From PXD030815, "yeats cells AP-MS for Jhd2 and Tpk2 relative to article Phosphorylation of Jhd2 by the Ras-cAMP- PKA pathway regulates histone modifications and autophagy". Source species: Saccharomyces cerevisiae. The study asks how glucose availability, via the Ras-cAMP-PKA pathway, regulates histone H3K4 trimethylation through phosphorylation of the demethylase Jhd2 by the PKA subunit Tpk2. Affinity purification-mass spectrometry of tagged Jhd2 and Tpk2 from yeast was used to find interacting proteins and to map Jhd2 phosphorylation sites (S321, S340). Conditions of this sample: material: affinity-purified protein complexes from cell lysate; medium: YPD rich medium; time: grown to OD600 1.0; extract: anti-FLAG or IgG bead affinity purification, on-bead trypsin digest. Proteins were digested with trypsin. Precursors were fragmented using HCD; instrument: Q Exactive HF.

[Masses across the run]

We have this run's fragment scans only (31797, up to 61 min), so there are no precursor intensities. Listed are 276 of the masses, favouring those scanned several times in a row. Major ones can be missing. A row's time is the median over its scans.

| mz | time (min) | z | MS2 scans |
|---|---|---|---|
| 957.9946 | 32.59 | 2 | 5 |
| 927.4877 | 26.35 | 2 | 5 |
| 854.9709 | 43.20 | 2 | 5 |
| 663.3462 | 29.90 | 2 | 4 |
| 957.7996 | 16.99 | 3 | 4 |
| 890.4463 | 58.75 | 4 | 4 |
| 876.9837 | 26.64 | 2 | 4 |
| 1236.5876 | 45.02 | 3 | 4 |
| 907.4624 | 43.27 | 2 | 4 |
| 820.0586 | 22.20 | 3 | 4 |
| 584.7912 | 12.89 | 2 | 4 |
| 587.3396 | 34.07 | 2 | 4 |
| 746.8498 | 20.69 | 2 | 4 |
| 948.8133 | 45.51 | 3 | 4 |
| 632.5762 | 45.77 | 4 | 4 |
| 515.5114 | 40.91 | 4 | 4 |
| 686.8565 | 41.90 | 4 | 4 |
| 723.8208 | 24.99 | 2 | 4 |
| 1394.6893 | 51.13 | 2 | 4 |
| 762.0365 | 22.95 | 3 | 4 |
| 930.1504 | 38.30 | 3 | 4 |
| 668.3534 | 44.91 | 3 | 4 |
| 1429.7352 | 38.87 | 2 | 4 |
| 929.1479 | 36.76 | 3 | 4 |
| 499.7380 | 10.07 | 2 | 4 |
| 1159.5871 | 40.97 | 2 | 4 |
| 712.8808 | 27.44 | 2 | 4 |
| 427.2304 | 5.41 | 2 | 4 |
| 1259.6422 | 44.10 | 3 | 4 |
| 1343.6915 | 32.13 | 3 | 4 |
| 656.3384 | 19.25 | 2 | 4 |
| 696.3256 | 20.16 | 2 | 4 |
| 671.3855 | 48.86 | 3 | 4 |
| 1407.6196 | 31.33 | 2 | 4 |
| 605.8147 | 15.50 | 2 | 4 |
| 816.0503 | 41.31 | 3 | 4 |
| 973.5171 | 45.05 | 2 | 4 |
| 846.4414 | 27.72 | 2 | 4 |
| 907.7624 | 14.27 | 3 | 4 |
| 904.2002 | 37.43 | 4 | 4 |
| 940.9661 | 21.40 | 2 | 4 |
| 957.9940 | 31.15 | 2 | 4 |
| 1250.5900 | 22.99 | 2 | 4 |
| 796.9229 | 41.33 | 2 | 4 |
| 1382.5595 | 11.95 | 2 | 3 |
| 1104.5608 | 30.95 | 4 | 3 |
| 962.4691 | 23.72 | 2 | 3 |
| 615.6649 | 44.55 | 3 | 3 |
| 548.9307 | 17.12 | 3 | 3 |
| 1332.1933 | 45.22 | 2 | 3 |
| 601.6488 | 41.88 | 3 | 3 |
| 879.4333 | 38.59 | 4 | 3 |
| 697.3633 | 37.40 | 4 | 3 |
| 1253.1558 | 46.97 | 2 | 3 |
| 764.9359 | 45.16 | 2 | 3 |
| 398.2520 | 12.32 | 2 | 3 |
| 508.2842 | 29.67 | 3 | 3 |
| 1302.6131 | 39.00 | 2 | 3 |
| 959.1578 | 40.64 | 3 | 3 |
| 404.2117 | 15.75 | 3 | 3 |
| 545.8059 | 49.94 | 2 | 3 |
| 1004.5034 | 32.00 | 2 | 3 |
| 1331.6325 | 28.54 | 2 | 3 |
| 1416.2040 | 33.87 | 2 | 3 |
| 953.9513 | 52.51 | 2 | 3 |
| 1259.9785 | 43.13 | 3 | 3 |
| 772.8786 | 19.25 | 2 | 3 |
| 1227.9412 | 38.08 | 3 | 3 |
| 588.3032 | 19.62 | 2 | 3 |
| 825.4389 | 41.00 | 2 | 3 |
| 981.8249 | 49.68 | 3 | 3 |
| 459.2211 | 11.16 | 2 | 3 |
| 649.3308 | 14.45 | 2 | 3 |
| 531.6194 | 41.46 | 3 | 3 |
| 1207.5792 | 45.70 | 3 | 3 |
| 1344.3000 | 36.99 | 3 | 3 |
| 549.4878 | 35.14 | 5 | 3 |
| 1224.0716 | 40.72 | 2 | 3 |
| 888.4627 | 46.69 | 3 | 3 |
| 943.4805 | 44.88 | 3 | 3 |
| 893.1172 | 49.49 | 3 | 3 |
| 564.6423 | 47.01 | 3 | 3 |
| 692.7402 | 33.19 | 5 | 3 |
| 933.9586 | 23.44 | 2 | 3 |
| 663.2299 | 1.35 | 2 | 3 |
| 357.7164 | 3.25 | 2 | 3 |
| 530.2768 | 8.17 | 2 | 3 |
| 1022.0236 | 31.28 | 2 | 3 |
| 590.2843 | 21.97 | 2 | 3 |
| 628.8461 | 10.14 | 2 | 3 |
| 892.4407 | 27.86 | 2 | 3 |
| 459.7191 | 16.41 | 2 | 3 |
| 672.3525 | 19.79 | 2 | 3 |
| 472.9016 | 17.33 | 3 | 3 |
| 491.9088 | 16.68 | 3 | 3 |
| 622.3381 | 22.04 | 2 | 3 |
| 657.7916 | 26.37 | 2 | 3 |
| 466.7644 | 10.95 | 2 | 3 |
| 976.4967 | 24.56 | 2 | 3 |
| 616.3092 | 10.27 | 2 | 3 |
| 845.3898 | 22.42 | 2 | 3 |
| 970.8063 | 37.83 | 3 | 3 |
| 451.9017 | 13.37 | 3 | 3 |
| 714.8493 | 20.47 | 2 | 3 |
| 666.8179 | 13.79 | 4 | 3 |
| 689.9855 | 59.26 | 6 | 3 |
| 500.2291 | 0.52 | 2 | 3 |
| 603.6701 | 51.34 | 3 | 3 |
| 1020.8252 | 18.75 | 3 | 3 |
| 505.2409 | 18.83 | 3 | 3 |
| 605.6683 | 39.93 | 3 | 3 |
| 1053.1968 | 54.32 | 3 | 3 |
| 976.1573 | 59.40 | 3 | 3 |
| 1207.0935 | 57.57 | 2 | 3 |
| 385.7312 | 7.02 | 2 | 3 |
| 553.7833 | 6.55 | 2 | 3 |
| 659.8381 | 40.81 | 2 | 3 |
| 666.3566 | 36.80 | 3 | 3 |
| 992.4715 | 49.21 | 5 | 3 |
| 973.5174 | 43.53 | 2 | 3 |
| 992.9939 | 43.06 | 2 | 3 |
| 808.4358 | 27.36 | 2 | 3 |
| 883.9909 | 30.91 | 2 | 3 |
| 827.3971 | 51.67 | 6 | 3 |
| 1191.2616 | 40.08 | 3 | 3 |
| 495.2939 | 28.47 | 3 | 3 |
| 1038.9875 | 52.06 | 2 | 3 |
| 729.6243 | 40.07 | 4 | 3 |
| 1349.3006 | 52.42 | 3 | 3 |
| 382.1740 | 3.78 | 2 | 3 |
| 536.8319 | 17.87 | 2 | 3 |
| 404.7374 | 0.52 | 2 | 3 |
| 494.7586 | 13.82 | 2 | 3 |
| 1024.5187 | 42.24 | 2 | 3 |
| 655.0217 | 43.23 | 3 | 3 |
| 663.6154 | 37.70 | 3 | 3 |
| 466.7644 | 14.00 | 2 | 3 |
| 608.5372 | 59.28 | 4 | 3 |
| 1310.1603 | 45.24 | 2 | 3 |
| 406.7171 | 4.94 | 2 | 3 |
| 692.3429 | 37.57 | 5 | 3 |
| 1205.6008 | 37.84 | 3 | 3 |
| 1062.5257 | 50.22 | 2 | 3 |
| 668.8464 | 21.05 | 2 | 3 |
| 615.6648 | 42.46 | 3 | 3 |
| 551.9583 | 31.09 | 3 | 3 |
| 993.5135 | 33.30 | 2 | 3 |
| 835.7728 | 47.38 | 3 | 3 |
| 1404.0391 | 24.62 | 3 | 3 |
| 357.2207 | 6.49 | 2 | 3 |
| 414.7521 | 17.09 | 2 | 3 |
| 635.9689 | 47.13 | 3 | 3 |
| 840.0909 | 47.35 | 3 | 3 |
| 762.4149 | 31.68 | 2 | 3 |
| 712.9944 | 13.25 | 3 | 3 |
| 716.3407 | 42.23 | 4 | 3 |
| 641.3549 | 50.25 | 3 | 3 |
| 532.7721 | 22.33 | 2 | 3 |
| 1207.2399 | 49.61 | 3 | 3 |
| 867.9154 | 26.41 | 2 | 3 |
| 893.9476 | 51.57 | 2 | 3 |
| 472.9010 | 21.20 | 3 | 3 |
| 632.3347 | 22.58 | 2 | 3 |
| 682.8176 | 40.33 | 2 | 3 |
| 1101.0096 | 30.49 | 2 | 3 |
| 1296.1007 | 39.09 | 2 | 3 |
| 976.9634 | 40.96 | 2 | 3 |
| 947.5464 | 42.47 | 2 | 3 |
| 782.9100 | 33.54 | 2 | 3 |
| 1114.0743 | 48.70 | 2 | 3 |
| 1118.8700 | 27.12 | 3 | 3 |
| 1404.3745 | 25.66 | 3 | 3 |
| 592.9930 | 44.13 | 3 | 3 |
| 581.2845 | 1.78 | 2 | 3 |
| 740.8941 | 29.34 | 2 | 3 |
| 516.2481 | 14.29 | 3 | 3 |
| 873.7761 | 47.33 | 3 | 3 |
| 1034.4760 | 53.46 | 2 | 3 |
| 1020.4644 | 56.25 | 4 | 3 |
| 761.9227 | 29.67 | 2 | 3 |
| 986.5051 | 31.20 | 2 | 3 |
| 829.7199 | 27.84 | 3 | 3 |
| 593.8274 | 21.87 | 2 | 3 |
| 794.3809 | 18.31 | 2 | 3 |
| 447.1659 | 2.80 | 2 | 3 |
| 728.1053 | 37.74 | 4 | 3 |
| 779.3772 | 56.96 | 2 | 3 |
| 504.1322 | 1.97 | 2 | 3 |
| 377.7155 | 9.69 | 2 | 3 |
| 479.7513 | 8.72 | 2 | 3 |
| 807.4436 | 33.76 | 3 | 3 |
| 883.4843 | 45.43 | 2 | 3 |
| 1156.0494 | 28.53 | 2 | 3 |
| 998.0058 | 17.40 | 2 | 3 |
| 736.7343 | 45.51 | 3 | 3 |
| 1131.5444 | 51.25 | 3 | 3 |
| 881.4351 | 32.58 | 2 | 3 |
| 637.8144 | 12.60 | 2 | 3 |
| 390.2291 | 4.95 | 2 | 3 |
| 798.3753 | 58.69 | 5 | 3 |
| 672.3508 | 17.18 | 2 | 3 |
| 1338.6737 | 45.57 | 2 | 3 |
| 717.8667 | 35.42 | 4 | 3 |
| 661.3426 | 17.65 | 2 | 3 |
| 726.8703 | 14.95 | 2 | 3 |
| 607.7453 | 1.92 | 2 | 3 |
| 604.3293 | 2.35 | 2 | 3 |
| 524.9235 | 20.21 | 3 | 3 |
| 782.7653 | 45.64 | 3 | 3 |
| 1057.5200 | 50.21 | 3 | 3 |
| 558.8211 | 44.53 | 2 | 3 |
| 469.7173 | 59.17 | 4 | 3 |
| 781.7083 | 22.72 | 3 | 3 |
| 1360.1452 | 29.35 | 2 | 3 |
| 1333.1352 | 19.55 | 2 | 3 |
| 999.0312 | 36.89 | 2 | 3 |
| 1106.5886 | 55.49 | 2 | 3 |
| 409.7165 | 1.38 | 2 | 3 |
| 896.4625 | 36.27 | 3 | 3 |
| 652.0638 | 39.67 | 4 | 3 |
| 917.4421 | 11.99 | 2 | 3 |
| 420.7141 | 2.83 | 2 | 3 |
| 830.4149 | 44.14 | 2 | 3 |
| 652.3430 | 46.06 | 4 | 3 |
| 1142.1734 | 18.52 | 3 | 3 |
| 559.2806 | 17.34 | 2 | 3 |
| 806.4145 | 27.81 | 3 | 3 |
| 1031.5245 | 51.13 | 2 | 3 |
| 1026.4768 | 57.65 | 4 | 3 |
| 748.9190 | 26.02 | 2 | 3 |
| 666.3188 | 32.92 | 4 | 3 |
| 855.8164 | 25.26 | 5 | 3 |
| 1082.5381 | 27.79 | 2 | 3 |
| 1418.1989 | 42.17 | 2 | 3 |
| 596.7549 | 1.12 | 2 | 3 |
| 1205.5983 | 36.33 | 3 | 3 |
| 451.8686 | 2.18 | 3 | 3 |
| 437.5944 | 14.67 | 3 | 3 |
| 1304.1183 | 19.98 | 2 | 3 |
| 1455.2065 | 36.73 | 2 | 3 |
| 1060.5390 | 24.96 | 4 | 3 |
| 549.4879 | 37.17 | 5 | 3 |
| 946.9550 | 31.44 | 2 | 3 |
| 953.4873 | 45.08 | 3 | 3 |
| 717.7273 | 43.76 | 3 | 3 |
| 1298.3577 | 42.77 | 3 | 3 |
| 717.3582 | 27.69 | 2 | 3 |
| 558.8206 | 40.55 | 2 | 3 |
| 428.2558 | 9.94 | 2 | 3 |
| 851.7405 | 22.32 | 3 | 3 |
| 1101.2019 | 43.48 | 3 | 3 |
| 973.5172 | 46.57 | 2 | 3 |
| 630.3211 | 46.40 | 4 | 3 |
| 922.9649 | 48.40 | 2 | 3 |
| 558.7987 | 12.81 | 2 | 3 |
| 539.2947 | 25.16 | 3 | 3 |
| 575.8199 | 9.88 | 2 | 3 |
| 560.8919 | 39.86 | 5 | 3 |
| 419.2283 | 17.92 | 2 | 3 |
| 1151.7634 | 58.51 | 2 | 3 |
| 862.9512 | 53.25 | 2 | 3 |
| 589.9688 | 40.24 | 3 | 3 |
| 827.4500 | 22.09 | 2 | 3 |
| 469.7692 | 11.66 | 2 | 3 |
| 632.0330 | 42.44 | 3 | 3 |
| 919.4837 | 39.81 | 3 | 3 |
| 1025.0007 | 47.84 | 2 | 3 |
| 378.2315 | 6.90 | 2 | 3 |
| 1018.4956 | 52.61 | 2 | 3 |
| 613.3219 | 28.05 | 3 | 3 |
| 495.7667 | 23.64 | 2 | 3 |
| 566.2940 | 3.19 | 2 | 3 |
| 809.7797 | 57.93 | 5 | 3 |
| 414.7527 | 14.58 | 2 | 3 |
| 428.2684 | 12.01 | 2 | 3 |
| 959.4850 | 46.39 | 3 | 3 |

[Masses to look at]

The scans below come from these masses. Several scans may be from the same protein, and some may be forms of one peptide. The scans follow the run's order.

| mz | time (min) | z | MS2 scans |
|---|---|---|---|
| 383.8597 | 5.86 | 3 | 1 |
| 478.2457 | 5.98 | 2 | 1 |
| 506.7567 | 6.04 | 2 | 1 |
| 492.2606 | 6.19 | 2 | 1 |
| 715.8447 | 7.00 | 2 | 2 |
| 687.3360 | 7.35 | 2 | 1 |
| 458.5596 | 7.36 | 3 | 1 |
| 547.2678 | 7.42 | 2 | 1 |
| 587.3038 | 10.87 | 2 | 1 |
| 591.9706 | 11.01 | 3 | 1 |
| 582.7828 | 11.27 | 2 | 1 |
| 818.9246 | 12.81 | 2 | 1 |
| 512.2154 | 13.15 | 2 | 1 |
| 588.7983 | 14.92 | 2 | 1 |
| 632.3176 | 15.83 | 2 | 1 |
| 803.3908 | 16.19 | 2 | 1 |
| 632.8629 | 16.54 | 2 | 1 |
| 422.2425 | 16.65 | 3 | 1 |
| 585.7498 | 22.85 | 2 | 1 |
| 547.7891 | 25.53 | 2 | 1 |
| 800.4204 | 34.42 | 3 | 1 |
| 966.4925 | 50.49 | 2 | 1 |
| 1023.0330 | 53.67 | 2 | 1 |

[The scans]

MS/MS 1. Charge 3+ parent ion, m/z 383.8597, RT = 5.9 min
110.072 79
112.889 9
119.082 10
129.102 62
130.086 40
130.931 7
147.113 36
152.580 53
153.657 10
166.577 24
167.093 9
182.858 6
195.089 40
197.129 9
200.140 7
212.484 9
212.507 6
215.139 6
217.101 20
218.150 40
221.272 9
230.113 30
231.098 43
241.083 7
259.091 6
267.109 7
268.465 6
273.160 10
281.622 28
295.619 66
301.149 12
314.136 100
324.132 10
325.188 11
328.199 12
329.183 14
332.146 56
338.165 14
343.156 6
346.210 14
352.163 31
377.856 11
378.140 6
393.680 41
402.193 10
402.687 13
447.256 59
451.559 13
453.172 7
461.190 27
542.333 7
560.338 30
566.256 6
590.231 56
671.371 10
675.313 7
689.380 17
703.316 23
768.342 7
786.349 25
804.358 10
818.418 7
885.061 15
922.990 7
What it could be: {"HGHEELTQAK": 0.99}
Protein: Heat shock protein 104 (HSP104, P31539)
Marked peaks: 147.113 y1 | 218.150 y2 | 346.210 y3 | 447.256 y4 | 560.338 y5 | 689.380 y6 | 818.418 y7 | 195.089 b2 | 332.146 b3 | 166.577 b3²⁺ | 461.190 b4 | 231.098 b4²⁺ | 590.231 b5 | 295.619 b5²⁺ | 703.316 b6 | 352.163 b6²⁺ | 804.358 b7 | 402.687 b7²⁺ | 129.102 y1-H2O | 130.086 y1-NH3 | 200.140 y2-H2O | 328.199 y3-H2O | 329.183 y3-NH3 | 542.333 y5-H2O | 671.371 y6-H2O | 314.136 b3-H2O | 343.156 b6-H2O²⁺ | 786.349 b7-H2O | 393.680 b7-H2O²⁺ | 167.093 a2 | 377.856 prec-H2O³⁺ | 197.129 internal LT-H2O | 215.139 internal LT | 230.113 internal TQ | 241.083 internal EE-H2O | 259.091 internal EE | 267.109 internal HE | 301.149 internal TQA | 324.132 internal GHE | 453.172 internal GHEE | 110.072 H immonium

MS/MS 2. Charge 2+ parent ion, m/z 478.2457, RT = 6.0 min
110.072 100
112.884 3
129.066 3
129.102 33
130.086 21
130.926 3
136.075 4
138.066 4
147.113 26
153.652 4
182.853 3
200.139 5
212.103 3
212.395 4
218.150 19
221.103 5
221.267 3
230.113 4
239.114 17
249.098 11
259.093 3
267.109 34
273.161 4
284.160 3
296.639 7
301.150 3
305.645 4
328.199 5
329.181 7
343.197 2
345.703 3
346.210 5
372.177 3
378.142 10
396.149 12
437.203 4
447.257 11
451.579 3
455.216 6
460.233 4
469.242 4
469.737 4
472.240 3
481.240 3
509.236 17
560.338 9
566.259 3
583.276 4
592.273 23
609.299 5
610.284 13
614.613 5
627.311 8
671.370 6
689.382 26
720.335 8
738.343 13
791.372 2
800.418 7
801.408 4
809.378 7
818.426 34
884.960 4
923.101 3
Against scan 1, this peptide measures about 194.08 Da lighter. Shared peaks include scan 1's y1, y2, y3, y4, y5, y6 and y7. Moved by the same mass, divided by the ion's charge: that scan's b4 to 267.109 (b2 here), b5 to 396.149 (b3 here), b6 to 509.236 (b4 here), b7 to 610.284 (b5 here), b7²⁺ to 305.645 (b5²⁺ here).
What it could be: {"HEELTQAK": 0.99}
Protein: Heat shock protein 104 (HSP104, P31539)
Marked peaks: 147.113 y1 | 218.150 y2 | 346.210 y3 | 447.257 y4 | 560.338 y5 | 689.382 y6 | 818.426 y7 | 267.109 b2 | 396.149 b3 | 509.236 b4 | 610.284 b5 | 305.645 b5²⁺ | 738.343 b6 | 809.378 b7 | 129.102 y1-H2O | 130.086 y1-NH3 | 200.139 y2-H2O | 328.199 y3-H2O | 329.181 y3-NH3 | 671.370 y6-H2O | 800.418 y7-H2O | 249.098 b2-H2O | 378.142 b3-H2O | 592.273 b5-H2O | 296.639 b5-H2O²⁺ | 720.335 b6-H2O | 791.372 b7-H2O | 239.114 a2 | 481.240 a4 | 469.242 prec-H2O²⁺ | 469.737 prec-NH3²⁺ | 212.103 internal TQ-H2O | 230.113 internal TQ | 259.093 internal EE | 301.150 internal TQA | 343.197 internal LTQ | 372.177 internal EEL | 472.240 internal ELTQ | 110.072 H immonium

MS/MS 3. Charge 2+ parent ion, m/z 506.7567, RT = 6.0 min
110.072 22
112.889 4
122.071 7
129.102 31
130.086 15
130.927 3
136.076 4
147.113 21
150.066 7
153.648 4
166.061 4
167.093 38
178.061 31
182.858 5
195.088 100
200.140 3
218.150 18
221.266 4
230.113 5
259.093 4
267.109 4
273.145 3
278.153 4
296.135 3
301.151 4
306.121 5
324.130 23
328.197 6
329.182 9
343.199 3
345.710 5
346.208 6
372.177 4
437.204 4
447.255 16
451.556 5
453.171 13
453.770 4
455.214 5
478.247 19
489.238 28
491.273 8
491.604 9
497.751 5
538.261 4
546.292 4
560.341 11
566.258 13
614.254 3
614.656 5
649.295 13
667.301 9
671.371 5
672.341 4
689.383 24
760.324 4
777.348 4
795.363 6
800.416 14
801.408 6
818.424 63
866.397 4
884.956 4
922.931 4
Against scan 2, this peptide measures about 57.02 Da heavier. Shared peaks include scan 2's y1, y2, y3, y4, y5, y6 and y7. Shifted by that mass: that scan's b2 to 324.130 (b3 here), b3 to 453.171 (b4 here), b4 to 566.258 (b5 here), b5 to 667.301 (b6 here), b6 to 795.363 (b7 here).
What it could be: {"GHEELTQAK": 0.99}
Protein: Heat shock protein 104 (HSP104, P31539)
Marked peaks: 147.113 y1 | 218.150 y2 | 346.208 y3 | 447.255 y4 | 560.341 y5 | 689.383 y6 | 818.424 y7 | 478.247 y8²⁺ | 195.088 b2 | 324.130 b3 | 453.171 b4 | 566.258 b5 | 667.301 b6 | 795.363 b7 | 866.397 b8 | 129.102 y1-H2O | 130.086 y1-NH3 | 200.140 y2-H2O | 328.197 y3-H2O | 329.182 y3-NH3 | 671.371 y6-H2O | 800.416 y7-H2O | 306.121 b3-H2O | 649.295 b6-H2O | 777.348 b7-H2O | 167.093 a2 | 296.135 a3 | 538.261 a5 | 497.751 prec-H2O²⁺ | 230.113 internal TQ | 259.093 internal EE | 267.109 internal HE | 301.151 internal TQA | 343.199 internal LTQ | 372.177 internal EEL | 110.072 H immonium

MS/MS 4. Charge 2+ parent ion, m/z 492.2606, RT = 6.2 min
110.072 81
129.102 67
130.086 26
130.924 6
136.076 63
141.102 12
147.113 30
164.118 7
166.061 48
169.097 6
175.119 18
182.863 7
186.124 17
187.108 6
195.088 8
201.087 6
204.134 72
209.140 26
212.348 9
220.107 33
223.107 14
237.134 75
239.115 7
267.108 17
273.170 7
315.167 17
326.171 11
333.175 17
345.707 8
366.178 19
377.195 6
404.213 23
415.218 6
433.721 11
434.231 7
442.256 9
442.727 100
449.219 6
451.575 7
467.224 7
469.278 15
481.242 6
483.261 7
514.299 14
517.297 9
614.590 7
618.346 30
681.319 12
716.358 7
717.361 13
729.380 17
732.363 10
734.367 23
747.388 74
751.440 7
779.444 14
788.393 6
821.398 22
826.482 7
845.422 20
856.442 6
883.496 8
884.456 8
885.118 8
What it could be: {"VHETIAEGK": 0.99}
Protein: Isocitrate dehydrogenase [NAD] subunit 1, mitochondrial (IDH1, P28834)
Marked peaks: 147.113 y1 | 204.134 y2 | 333.175 y3 | 404.213 y4 | 517.297 y5 | 618.346 y6 | 747.388 y7 | 442.727 y8²⁺ | 237.134 b2 | 366.178 b3 | 467.224 b4 | 129.102 y1-H2O | 130.086 y1-NH3 | 186.124 y2-H2O | 187.108 y2-NH3 | 315.167 y3-H2O | 729.380 y7-H2O | 433.721 y8-H2O²⁺ | 209.140 a2 | 483.261 prec-H2O²⁺ | 201.087 internal AE | 239.115 internal HE-CO | 267.108 internal HE | 415.218 internal ETIA | 481.242 internal HETI | 110.072 H immonium

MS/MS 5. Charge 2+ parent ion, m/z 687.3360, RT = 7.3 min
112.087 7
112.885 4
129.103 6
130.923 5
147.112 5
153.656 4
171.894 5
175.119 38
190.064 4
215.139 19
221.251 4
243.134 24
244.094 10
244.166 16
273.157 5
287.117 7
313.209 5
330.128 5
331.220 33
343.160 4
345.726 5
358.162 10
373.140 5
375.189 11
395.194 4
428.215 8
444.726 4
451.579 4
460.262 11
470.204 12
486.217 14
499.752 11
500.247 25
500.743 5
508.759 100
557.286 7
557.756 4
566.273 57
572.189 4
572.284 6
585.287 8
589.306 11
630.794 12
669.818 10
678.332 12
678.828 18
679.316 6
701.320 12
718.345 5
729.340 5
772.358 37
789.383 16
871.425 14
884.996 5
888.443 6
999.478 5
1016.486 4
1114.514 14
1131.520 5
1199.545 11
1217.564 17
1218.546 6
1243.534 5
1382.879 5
What it could be: {"LEDQVAEEERR": 0.99}
Protein: Heat shock protein 104 (HSP104, P31539)
Marked peaks: 175.119 y1 | 331.220 y2 | 460.262 y3 | 589.306 y4 | 718.345 y5 | 789.383 y6 | 395.194 y6²⁺ | 888.443 y7 | 444.726 y7²⁺ | 508.759 y8²⁺ | 566.273 y9²⁺ | 630.794 y10²⁺ | 243.134 b2 | 358.162 b3 | 486.217 b4 | 585.287 b5 | 1199.545 b10 | 313.209 y2-H2O | 572.284 y4-NH3 | 701.320 y5-NH3 | 772.358 y6-NH3 | 871.425 y7-NH3 | 999.478 y8-NH3 | 499.752 y8-H2O²⁺ | 500.247 y8-NH3²⁺ | 1114.514 y9-NH3 | 557.756 y9-NH3²⁺ | 215.139 a2 | 678.332 prec-H2O²⁺ | 678.828 prec-NH3²⁺ | 244.094 internal DQ | 330.128 internal AEE | 343.160 internal DQV | 428.215 internal QVAE | 112.087 R-NH3 immonium

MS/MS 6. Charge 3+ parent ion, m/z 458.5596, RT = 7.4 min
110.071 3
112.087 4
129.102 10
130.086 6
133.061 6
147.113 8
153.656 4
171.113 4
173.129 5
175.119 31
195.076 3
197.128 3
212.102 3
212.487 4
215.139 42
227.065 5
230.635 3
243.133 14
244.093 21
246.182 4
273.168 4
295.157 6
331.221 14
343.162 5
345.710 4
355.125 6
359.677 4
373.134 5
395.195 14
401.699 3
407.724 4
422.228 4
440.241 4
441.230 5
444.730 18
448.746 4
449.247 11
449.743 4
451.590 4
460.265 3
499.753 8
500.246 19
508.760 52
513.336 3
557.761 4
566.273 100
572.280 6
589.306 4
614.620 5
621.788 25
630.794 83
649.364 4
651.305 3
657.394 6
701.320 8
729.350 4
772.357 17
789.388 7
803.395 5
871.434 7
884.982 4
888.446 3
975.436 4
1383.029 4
The same neutral mass as scan 5, at another charge and at about the same time. Shared peaks include scan 5's y4, y6, y6²⁺, y7, y7²⁺, y8²⁺, y9²⁺ and y10²⁺.
What it could be: {"LEDQVAEEERR": 0.99}
Protein: Heat shock protein 104 (HSP104, P31539)
Marked peaks: 175.119 y1 | 331.221 y2 | 460.265 y3 | 230.635 y3²⁺ | 589.306 y4 | 295.157 y4²⁺ | 359.677 y5²⁺ | 789.388 y6 | 395.195 y6²⁺ | 888.446 y7 | 444.730 y7²⁺ | 508.760 y8²⁺ | 566.273 y9²⁺ | 630.794 y10²⁺ | 243.133 b2 | 572.280 y4-NH3 | 701.320 y5-NH3 | 772.357 y6-NH3 | 871.434 y7-NH3 | 499.753 y8-H2O²⁺ | 500.246 y8-NH3²⁺ | 557.761 y9-NH3²⁺ | 621.788 y10-H2O²⁺ | 215.139 a2 | 171.113 internal VA | 244.093 internal DQ | 343.162 internal DQV | 355.125 internal EDQ-H2O | 373.134 internal EDQ | 112.087 R-NH3 immonium

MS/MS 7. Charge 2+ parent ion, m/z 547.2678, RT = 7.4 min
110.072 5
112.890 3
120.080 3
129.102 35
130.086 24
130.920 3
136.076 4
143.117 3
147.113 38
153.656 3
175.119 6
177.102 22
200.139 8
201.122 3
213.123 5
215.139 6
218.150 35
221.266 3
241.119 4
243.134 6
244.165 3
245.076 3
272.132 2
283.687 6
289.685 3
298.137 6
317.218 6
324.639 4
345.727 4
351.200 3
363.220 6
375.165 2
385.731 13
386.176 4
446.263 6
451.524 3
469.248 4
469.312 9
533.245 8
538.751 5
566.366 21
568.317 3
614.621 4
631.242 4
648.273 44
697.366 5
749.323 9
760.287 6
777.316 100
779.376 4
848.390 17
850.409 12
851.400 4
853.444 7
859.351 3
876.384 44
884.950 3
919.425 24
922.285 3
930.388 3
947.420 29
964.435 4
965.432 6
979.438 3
What it could be: {"RDNFDEVAK": 0.99}
Protein: Enoyl-[acyl-carrier-protein] reductase, mitochondrial (ETR1, P38071)
Marked peaks: 147.113 y1 | 218.150 y2 | 317.218 y3 | 446.263 y4 | 272.132 b2 | 386.176 b3 | 533.245 b4 | 648.273 b5 | 324.639 b5²⁺ | 777.316 b6 | 876.384 b7 | 947.420 b8 | 129.102 y1-H2O | 130.086 y1-NH3 | 200.139 y2-H2O | 201.122 y2-NH3 | 631.242 b5-NH3 | 760.287 b6-NH3 | 859.351 b7-NH3 | 930.388 b8-NH3 | 749.323 a6 | 848.390 a7 | 919.425 a8 | 538.751 prec-NH3²⁺ | 245.076 internal DE | 120.080 F immonium

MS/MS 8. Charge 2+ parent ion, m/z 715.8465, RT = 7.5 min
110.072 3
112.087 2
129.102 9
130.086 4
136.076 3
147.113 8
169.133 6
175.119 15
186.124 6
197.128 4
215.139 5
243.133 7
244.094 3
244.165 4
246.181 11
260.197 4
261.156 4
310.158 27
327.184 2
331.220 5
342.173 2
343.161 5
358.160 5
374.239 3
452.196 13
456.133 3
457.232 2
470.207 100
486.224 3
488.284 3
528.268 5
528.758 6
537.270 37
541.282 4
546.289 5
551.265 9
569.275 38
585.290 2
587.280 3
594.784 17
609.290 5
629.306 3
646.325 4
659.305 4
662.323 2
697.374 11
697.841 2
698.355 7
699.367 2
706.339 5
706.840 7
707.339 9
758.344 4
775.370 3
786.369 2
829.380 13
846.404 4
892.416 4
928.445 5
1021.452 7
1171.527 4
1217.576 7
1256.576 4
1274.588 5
What it could be: {"LEDQVAEEE(cam)RR": 0.35, "LEDQVAEE(cam)ERR": 0.35, "other": 0.30}
Protein: Heat shock protein 104 (HSP104, P31539), if the peptide is right
Marked peaks under the best match: 175.119 y1 | 331.220 y2 | 646.325 y4 | 775.370 y5 | 846.404 y6 | 537.270 y8²⁺ | 594.784 y9²⁺ | 659.305 y10²⁺ | 243.133 b2 | 358.160 b3 | 486.224 b4 | 585.290 b5 | 1256.576 b10 | 629.306 y4-NH3 | 758.344 y5-NH3 | 829.380 y6-NH3 | 928.445 y7-NH3 | 528.268 y8-H2O²⁺ | 528.758 y8-NH3²⁺ | 1171.527 y9-NH3 | 215.139 a2 | 706.840 prec-H2O²⁺ | 707.339 prec-NH3²⁺ | 343.161 internal DQV | 112.087 R-NH3 immonium

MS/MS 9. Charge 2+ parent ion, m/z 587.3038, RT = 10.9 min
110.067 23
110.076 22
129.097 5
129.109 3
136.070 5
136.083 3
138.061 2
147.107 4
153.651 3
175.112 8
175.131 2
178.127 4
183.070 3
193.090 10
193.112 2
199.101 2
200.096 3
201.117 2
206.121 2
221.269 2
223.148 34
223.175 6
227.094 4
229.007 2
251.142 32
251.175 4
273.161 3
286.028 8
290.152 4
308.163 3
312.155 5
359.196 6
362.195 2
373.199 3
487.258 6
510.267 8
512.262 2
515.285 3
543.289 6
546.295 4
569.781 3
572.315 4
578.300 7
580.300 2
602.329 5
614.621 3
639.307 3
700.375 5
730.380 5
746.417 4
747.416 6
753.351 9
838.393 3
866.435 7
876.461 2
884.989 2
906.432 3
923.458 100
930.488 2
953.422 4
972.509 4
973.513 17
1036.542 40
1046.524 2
What it could be: {"HLGLNEYATR": 0.99}
Protein: Isocitrate dehydrogenase [NAD] subunit 1, mitochondrial (IDH1, P28834)
Marked peaks: 510.267 y4 | 639.307 y5 | 753.351 y6 | 866.435 y7 | 923.458 y8 | 1036.542 y9 | 906.432 y8-NH3 | 578.300 prec-H2O²⁺

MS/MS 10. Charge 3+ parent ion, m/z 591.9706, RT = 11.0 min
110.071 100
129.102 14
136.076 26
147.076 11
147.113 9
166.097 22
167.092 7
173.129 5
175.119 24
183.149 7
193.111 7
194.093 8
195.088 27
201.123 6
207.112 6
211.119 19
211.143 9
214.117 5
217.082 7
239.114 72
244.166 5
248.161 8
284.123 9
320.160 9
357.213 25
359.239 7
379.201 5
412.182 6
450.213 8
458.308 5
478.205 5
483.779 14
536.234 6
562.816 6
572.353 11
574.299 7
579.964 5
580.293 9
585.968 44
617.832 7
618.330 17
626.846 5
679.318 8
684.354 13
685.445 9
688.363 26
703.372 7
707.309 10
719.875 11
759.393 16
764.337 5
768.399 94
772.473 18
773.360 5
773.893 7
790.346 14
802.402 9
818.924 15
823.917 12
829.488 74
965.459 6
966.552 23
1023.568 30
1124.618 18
What it could be: {"HTPADQTGHGSLNVALR": 0.99}
Protein: Isocitrate dehydrogenase [NAD] subunit 1, mitochondrial (IDH1, P28834)
Marked peaks: 175.119 y1 | 359.239 y3 | 458.308 y4 | 572.353 y5 | 685.445 y6 | 772.473 y7 | 829.488 y8 | 966.552 y9 | 483.779 y9²⁺ | 1023.568 y10 | 1124.618 y11 | 562.816 y11²⁺ | 626.846 y12²⁺ | 684.354 y13²⁺ | 719.875 y14²⁺ | 768.399 y15²⁺ | 818.924 y16²⁺ | 239.114 b2 | 617.832 y12-H2O²⁺ | 618.330 y12-NH3²⁺ | 759.393 y15-H2O²⁺ | 790.346 b8-H2O | 536.234 b11-H2O²⁺ | 211.119 a2 | 585.968 prec-H2O³⁺ | 167.092 internal GH-CO | 173.129 internal SL-CO | 195.088 internal GH | 201.123 internal SL | 214.117 internal NV | 284.123 internal PAD | 412.182 internal PADQ | 110.071 H immonium

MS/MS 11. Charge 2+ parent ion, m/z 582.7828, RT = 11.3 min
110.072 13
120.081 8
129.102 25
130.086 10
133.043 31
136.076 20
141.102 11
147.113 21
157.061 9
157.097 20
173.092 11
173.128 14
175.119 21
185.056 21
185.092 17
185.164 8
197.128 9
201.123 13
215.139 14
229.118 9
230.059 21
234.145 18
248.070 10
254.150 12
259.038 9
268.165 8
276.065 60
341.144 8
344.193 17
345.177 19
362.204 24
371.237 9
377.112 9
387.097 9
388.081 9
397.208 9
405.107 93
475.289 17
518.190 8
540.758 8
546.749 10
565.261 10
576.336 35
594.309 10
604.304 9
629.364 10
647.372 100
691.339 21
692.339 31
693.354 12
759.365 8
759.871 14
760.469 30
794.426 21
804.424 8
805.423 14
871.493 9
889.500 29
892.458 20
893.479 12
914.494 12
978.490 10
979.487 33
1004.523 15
What it could be: {"C(cam)DEIATIQSK": 0.99}
Protein: Small ribosomal subunit protein eS17B (RPS17B, P14127) (or a close relative)
Marked peaks: 147.113 y1 | 234.145 y2 | 362.204 y3 | 475.289 y4 | 576.336 y5 | 647.372 y6 | 889.500 y8 | 1004.523 y9 | 276.065 b2 | 405.107 b3 | 518.190 b4 | 129.102 y1-H2O | 130.086 y1-NH3 | 344.193 y3-H2O | 345.177 y3-NH3 | 629.364 y6-H2O | 871.493 y8-H2O | 387.097 b3-H2O | 133.043 a1 | 248.070 a2 | 377.112 a3 | 173.092 internal AT | 197.128 internal TI-H2O | 215.139 internal TI

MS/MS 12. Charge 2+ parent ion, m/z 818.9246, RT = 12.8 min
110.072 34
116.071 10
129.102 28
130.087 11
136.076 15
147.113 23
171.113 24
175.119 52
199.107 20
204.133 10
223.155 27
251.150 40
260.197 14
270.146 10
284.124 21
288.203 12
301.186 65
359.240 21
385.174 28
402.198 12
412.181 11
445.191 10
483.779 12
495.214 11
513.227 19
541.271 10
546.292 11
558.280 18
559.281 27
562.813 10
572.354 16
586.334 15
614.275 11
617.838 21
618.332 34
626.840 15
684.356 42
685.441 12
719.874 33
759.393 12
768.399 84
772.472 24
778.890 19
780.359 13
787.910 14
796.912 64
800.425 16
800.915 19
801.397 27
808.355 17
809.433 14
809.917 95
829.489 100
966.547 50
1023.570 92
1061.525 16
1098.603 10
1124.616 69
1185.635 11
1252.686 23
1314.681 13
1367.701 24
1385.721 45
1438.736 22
Against scan 10, this peptide measures about 137.06 Da lighter. Recurring here: that scan's y9²⁺, y10, y11, y11²⁺, y12²⁺, y13²⁺, y14²⁺ and y15²⁺.
What it could be: {"TPADQTGHGSLNVALR": 0.99}
Protein: Isocitrate dehydrogenase [NAD] subunit 1, mitochondrial (IDH1, P28834)
Marked peaks: 175.119 y1 | 288.203 y2 | 359.240 y3 | 572.354 y5 | 685.441 y6 | 772.472 y7 | 829.489 y8 | 966.547 y9 | 483.779 y9²⁺ | 1023.570 y10 | 1124.616 y11 | 562.813 y11²⁺ | 1252.686 y12 | 626.840 y12²⁺ | 1367.701 y13 | 684.356 y13²⁺ | 1438.736 y14 | 719.874 y14²⁺ | 768.399 y15²⁺ | 199.107 b2 | 270.146 b3 | 385.174 b4 | 513.227 b5 | 614.275 b6 | 808.355 b8 | 617.838 y12-H2O²⁺ | 618.332 y12-NH3²⁺ | 759.393 y15-H2O²⁺ | 495.214 b5-H2O | 171.113 a2 | 780.359 a8 | 809.917 prec-H2O²⁺ | 284.124 internal PAD | 412.181 internal PADQ | 110.072 H immonium

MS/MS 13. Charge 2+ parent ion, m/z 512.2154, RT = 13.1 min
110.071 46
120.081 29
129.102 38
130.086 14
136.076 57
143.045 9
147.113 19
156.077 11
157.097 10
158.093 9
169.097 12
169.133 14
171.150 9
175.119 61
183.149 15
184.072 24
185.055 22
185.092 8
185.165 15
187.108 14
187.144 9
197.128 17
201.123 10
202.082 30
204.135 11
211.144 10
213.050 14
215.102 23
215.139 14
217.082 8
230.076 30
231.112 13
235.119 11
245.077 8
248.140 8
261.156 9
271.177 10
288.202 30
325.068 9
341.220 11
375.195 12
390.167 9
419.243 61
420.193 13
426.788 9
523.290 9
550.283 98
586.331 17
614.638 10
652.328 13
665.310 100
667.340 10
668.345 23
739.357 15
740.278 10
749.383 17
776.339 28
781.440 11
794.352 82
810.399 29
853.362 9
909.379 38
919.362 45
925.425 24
What it could be: {"NDEDMMIR": 0.99}
Protein: Heat shock protein 104 (HSP104, P31539)
Marked peaks: 175.119 y1 | 288.202 y2 | 419.243 y3 | 550.283 y4 | 665.310 y5 | 794.352 y6 | 909.379 y7 | 230.076 b2 | 158.093 y1-NH3 | 271.177 y2-NH3 | 776.339 y6-H2O | 213.050 b2-NH3 | 202.082 a2 | 217.082 internal DE-CO | 245.077 internal DE

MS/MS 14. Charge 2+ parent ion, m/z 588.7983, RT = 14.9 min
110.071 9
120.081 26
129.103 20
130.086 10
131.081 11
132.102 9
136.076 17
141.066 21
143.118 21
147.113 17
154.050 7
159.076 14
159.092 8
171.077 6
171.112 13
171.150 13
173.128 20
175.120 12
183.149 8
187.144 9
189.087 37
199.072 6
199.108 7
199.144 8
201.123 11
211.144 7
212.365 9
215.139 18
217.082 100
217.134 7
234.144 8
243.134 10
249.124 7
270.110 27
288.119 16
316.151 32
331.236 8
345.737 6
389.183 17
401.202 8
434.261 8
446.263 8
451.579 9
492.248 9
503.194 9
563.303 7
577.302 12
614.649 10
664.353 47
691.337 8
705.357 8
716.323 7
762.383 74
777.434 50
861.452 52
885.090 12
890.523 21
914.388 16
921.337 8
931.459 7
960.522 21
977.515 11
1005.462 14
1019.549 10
What it could be: {"SEVVGQMDAIK": 0.99}
Protein: Heat shock protein 104 (HSP104, P31539)
Marked peaks: 147.113 y1 | 331.236 y3 | 446.263 y4 | 577.302 y5 | 705.357 y6 | 762.383 y7 | 861.452 y8 | 960.522 y9 | 217.082 b2 | 316.151 b3 | 129.103 y1-H2O | 130.086 y1-NH3 | 199.072 b2-H2O | 189.087 a2

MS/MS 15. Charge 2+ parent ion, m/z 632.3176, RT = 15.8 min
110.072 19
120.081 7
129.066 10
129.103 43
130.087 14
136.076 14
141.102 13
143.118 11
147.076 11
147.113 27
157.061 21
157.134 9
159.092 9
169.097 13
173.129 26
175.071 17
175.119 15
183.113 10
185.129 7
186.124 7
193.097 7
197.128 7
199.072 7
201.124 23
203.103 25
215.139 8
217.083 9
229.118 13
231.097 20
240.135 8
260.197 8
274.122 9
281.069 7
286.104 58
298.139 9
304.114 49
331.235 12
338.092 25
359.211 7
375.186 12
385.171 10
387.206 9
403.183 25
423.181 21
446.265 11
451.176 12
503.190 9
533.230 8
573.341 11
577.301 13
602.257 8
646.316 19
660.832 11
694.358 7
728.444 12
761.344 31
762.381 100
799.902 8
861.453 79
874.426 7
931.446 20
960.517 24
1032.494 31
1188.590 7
Compared with scan 14, this peptide measures about 87.04 Da heavier. The peaks in common include that scan's y1, y3, y4, y5, y7, y8 and y9. Moved by the same mass: that scan's b2 to 304.114 (b3 here), b3 to 403.183 (b4 here).
What it could be: {"SSEVVGQMDAIK": 0.99}
Protein: Heat shock protein 104 (HSP104, P31539)
Marked peaks: 147.113 y1 | 260.197 y2 | 331.235 y3 | 446.265 y4 | 577.301 y5 | 762.381 y7 | 861.453 y8 | 960.517 y9 | 175.071 b2 | 304.114 b3 | 403.183 b4 | 129.103 y1-H2O | 130.087 y1-NH3 | 157.061 b2-H2O | 286.104 b3-H2O | 385.171 b4-H2O | 147.076 a2 | 375.186 a4 | 157.134 internal AI-CO | 185.129 internal AI | 199.072 internal SE-H2O | 201.124 internal EV-CO | 217.083 internal SE | 229.118 internal EV

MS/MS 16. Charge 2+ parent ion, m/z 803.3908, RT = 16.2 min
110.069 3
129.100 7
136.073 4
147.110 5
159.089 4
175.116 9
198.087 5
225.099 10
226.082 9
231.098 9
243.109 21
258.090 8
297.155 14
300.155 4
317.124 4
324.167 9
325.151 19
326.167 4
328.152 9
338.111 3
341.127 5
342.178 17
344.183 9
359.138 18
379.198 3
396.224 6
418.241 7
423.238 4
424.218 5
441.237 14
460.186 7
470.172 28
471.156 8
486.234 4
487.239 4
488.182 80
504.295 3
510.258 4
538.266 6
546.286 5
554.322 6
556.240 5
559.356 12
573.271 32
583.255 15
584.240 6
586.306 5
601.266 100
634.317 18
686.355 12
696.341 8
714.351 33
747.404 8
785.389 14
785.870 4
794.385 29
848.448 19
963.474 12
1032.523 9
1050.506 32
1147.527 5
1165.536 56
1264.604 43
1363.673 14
What it could be: {"QNVVDSDTISETAAR": 0.99}
Protein: Heat shock protein 104 (HSP104, P31539)
Marked peaks: 418.241 y4 | 634.317 y6 | 747.404 y7 | 848.448 y8 | 963.474 y9 | 1050.506 y10 | 1165.536 y11 | 1264.604 y12 | 1363.673 y13 | 243.109 b2 | 342.178 b3 | 1147.527 y11-H2O | 225.099 b2-H2O | 226.082 b2-NH3 | 324.167 b3-H2O | 325.151 b3-NH3 | 423.238 b4-H2O | 424.218 b4-NH3 | 538.266 b5-H2O | 794.385 prec-H2O²⁺

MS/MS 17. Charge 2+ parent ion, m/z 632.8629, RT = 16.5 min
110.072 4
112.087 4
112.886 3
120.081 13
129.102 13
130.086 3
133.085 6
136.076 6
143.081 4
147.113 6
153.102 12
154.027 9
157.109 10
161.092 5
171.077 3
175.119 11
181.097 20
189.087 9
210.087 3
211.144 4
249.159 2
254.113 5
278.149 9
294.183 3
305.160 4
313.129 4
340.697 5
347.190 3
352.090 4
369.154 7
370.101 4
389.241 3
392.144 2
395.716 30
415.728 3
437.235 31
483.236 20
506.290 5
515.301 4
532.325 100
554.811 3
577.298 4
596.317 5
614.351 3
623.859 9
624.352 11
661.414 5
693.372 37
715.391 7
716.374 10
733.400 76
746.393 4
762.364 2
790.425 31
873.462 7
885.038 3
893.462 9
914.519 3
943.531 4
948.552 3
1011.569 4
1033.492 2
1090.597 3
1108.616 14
What it could be: {"RPPPAVDPLFR": 0.99}
Protein: LAS seventeen-binding protein 3 (LSB3, P43603)
Marked peaks: 175.119 y1 | 532.325 y4 | 914.519 y8 | 1011.569 y9 | 506.290 y9²⁺ | 1108.616 y10 | 554.811 y10²⁺ | 733.400 b7 | 415.728 b8²⁺ | 943.531 b9 | 1090.597 b10 | 157.109 y1-H2O | 305.160 y2-NH3 | 515.301 y4-NH3 | 715.391 b7-H2O | 716.374 b7-NH3 | 623.859 prec-H2O²⁺ | 624.352 prec-NH3²⁺ | 211.144 internal PL | 577.298 internal PPPAVD | 112.087 R-NH3 immonium | 120.081 F immonium

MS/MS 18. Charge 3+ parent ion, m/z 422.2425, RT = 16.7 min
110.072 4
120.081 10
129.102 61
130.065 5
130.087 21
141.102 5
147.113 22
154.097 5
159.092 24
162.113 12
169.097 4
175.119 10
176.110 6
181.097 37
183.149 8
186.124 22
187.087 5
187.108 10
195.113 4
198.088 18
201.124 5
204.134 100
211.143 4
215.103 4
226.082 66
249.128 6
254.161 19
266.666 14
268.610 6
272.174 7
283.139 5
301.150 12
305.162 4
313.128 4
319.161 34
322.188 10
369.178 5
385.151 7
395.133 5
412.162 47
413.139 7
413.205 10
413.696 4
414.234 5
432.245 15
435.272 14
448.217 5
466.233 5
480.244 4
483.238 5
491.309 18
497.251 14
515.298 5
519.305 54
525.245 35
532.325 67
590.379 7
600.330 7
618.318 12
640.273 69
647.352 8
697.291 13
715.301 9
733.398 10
The same neutral mass as scan 17, in a different charge state and at about the same time. Recurring here: scan 17's b7, y1 and y4.
What it could be: {"RPPPAVDPLFR": 0.99}
Protein: LAS seventeen-binding protein 3 (LSB3, P43603)
Marked peaks: 175.119 y1 | 322.188 y2 | 435.272 y3 | 532.325 y4 | 266.666 y4²⁺ | 647.352 y5 | 254.161 b2 | 176.110 b3²⁺ | 519.305 b5 | 733.398 b7 | 305.162 y2-NH3 | 515.298 y4-NH3 | 491.309 a5 | 480.244 internal PPAVD | 120.081 F immonium

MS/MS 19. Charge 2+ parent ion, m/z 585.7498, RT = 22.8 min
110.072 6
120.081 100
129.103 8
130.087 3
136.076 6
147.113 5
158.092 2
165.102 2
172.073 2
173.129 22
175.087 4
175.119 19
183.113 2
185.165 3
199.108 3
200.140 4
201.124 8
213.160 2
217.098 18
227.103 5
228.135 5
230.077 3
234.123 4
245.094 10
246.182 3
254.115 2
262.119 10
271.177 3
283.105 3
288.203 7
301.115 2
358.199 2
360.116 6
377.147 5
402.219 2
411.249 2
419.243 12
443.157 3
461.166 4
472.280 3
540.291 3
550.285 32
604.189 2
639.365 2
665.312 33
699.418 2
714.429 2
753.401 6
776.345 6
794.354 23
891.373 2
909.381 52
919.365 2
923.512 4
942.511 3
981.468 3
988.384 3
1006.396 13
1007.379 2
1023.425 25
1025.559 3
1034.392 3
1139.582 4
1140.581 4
Against scan 13, the neutral mass is about 147.07 Da heavier. The peaks in common include scan 13's y1, y2, y3, y4, y5, y6 and y7. Moved by the same mass: that scan's b2 to 377.147 (b3 here).
What it could be: {"FNDEDMMIR": 0.99}
Protein: Heat shock protein 104 (HSP104, P31539)
Marked peaks: 175.119 y1 | 288.203 y2 | 419.243 y3 | 550.285 y4 | 665.312 y5 | 794.354 y6 | 909.381 y7 | 1023.425 y8 | 262.119 b2 | 377.147 b3 | 158.092 y1-NH3 | 271.177 y2-NH3 | 402.219 y3-NH3 | 776.345 y6-H2O | 891.373 y7-H2O | 1006.396 y8-NH3 | 245.094 b2-NH3 | 360.116 b3-NH3 | 604.189 b5-NH3 | 234.123 a2 | 230.077 internal ND | 120.081 F immonium

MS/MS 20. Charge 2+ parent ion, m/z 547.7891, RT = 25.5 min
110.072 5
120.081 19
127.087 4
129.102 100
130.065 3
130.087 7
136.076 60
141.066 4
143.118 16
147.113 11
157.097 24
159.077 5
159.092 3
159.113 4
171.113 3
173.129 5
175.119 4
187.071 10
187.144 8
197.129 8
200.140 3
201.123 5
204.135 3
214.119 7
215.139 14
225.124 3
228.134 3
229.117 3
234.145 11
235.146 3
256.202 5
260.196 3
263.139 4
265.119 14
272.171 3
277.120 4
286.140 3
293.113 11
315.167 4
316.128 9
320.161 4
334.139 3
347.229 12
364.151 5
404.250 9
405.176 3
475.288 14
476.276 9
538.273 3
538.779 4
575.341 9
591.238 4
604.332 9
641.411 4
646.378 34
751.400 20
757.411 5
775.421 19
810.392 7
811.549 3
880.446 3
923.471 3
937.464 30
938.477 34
What it could be: {"GVYEAVESLK": 0.99}
Protein: Isocitrate dehydrogenase [NAD] subunit 1, mitochondrial (IDH1, P28834)
Marked peaks: 147.113 y1 | 260.196 y2 | 347.229 y3 | 476.276 y4 | 575.341 y5 | 646.378 y6 | 775.421 y7 | 938.477 y8 | 157.097 b2 | 320.161 b3 | 130.087 y1-NH3 | 757.411 y7-H2O | 129.102 a2 | 143.118 internal AV-CO | 171.113 internal AV | 173.129 internal SL-CO | 201.123 internal SL | 229.117 internal VE | 235.146 internal VY-CO | 263.139 internal VY | 265.119 internal YE-CO | 293.113 internal YE | 364.151 internal YEA | 136.076 Y immonium

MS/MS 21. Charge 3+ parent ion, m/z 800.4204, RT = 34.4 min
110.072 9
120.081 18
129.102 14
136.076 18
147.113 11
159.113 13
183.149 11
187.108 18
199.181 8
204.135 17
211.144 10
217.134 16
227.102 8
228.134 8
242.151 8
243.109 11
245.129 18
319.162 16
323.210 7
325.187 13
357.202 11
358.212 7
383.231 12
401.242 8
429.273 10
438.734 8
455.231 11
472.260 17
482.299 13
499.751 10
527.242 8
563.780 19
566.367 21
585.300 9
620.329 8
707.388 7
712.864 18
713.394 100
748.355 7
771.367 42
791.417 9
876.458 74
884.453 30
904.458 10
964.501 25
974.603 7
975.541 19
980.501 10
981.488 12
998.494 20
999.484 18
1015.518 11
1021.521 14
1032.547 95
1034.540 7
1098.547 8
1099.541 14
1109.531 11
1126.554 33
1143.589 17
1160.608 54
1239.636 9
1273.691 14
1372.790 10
What it could be: {"PFINPSDINQLQGVYPSRPEK": 0.40, "FPINPSDINQLQGVYPSRPEK": 0.35, "other": 0.25}
Marked peaks under the best match: 147.113 y1 | 187.108 y3²⁺ | 713.394 y6 | 357.202 y6²⁺ | 876.458 y7 | 438.734 y7²⁺ | 1032.547 y9 | 1160.608 y10 | 1273.691 y11 | 964.501 y17²⁺ | 1021.521 y18²⁺ | 245.129 b2 | 358.212 b3 | 472.260 b4 | 771.367 b7 | 884.453 b8 | 998.494 b9 | 1126.554 b10 | 1239.636 b11 | 129.102 y1-H2O | 1015.518 y9-NH3 | 1143.589 y10-NH3 | 455.231 b4-NH3 | 1109.531 b10-NH3 | 217.134 a2 | 227.102 internal PE | 228.134 internal IN | 242.151 internal QL | 243.109 internal NQ | 325.187 internal INP | 120.081 F immonium | 136.076 Y immonium

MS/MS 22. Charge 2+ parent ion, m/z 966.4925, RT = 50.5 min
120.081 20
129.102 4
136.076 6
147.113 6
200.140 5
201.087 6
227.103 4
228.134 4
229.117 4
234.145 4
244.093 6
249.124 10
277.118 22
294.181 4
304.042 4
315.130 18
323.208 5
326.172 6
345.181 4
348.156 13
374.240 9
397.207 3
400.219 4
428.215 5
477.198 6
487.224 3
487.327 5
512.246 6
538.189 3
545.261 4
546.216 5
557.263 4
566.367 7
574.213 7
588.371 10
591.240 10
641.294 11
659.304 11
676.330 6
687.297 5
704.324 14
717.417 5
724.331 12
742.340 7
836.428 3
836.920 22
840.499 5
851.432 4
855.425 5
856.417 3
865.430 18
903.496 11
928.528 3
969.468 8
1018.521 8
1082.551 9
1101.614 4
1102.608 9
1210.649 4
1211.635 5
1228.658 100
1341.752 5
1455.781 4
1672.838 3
What it could be: {"FEAENIPIDWETINIK": 0.99}
Protein: Isocitrate dehydrogenase [NAD] subunit 1, mitochondrial (IDH1, P28834)
Marked peaks: 147.113 y1 | 374.240 y3 | 487.327 y4 | 588.371 y5 | 717.417 y6 | 903.496 y7 | 1018.521 y8 | 1228.658 y10 | 1341.752 y11 | 1455.781 y12 | 277.118 b2 | 348.156 b3 | 477.198 b4 | 591.240 b5 | 704.324 b6 | 129.102 y1-H2O | 1210.649 y10-H2O | 1211.635 y10-NH3 | 574.213 b5-NH3 | 687.297 b6-NH3 | 249.124 a2 | 676.330 a6 | 200.140 internal NI-CO | 201.087 internal EA | 228.134 internal NI | 229.117 internal ID | 244.093 internal EN | 315.130 internal AEN | 326.172 internal PID | 428.215 internal AENI | 641.294 internal PIDWE | 742.340 internal PIDWET | 120.081 F immonium

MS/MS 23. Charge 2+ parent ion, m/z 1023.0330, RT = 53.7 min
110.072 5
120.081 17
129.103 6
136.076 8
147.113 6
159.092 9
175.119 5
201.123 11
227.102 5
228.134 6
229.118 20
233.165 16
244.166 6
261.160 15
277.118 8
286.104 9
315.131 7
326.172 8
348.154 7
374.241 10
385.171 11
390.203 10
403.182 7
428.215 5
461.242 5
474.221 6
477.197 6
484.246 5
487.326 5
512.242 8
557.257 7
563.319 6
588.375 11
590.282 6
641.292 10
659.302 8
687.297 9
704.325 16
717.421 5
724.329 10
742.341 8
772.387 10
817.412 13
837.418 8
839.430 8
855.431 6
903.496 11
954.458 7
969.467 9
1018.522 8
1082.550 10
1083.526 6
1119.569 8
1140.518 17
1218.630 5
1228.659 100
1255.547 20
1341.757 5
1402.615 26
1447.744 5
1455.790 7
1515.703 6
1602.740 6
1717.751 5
Against scan 22, this peptide measures about 113.08 Da heavier. Shared peaks include that scan's y4, y5, y6, y7, y8, y10, y11 and y12. Shifted by that mass: that scan's b2 to 390.203 (b3 here), b3 to 461.242 (b4 here), b4 to 590.282 (b5 here), b5 to 704.325 (b6 here), b6 to 817.412 (b7 here).
What it could be: {"IFEAENIPIDWETINIK": 0.99}
Protein: Isocitrate dehydrogenase [NAD] subunit 1, mitochondrial (IDH1, P28834)
Marked peaks: 147.113 y1 | 374.241 y3 | 487.326 y4 | 588.375 y5 | 717.421 y6 | 903.496 y7 | 1018.522 y8 | 1228.659 y10 | 1341.757 y11 | 1455.790 y12 | 261.160 b2 | 390.203 b3 | 461.242 b4 | 590.282 b5 | 704.325 b6 | 817.412 b7 | 129.103 y1-H2O | 687.297 b6-NH3 | 233.165 a2 | 201.123 internal ID-CO | 228.134 internal NI | 229.118 internal ID | 277.118 internal FE | 315.131 internal AEN | 326.172 internal PID | 348.154 internal FEA | 428.215 internal AENI | 477.197 internal FEAE | 641.292 internal PIDWE | 742.341 internal PIDWET | 120.081 F immonium | 159.092 W immonium

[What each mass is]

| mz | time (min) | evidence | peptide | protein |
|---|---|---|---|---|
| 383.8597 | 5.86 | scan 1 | HGHEELTQAK | HSP104 |
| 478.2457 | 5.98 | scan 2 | HEELTQAK | HSP104 |
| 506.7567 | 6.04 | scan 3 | GHEELTQAK | HSP104 |
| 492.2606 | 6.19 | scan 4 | VHETIAEGK | IDH1 |
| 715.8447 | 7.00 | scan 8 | LEDQVAEEE(cam)RR (only a guess) | HSP104, if the peptide is right |
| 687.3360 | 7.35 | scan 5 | LEDQVAEEERR | HSP104 |
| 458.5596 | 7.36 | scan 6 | LEDQVAEEERR | HSP104 |
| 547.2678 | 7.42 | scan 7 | RDNFDEVAK | ETR1 |
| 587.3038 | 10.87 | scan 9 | HLGLNEYATR | IDH1 |
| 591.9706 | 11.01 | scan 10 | HTPADQTGHGSLNVALR | IDH1 |
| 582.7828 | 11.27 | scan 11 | C(cam)DEIATIQSK | RPS17B (or a close relative) |
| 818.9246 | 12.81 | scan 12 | TPADQTGHGSLNVALR | IDH1 |
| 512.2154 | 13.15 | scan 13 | NDEDMMIR | HSP104 |
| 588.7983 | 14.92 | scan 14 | SEVVGQMDAIK | HSP104 |
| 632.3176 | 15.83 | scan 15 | SSEVVGQMDAIK | HSP104 |
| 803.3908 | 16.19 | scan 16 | QNVVDSDTISETAAR | HSP104 |
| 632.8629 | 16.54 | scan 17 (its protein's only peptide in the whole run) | RPPPAVDPLFR | LSB3 (rests on one peptide) |
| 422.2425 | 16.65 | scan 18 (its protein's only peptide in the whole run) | RPPPAVDPLFR | LSB3 (rests on one peptide) |
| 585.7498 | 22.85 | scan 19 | FNDEDMMIR | HSP104 |
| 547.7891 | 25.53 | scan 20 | GVYEAVESLK | IDH1 |
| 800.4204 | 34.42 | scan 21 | PFINPSDINQLQGVYPSRPEK (only a guess) | - |
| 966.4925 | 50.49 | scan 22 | FEAENIPIDWETINIK | IDH1 |
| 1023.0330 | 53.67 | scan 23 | IFEAENIPIDWETINIK | IDH1 |

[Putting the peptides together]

- Scans 1, 2, 3, 5, 6, 13, 14, 15, 16 and 19: 9 peptides of Heat shock protein 104 (HSP104, P31539). These scans cover residues 471-480, 520-530, 538-552, 577-588 and 632-640 of its 908 residues. Scan 8 may belong here too.
- Scans 4, 9, 10, 12, 20, 22 and 23: 7 peptides of Isocitrate dehydrogenase [NAD] subunit 1, mitochondrial (IDH1, P28834). These scans cover residues 50-66, 73-82, 93-109, 312-321 and 326-334 of its 360 residues.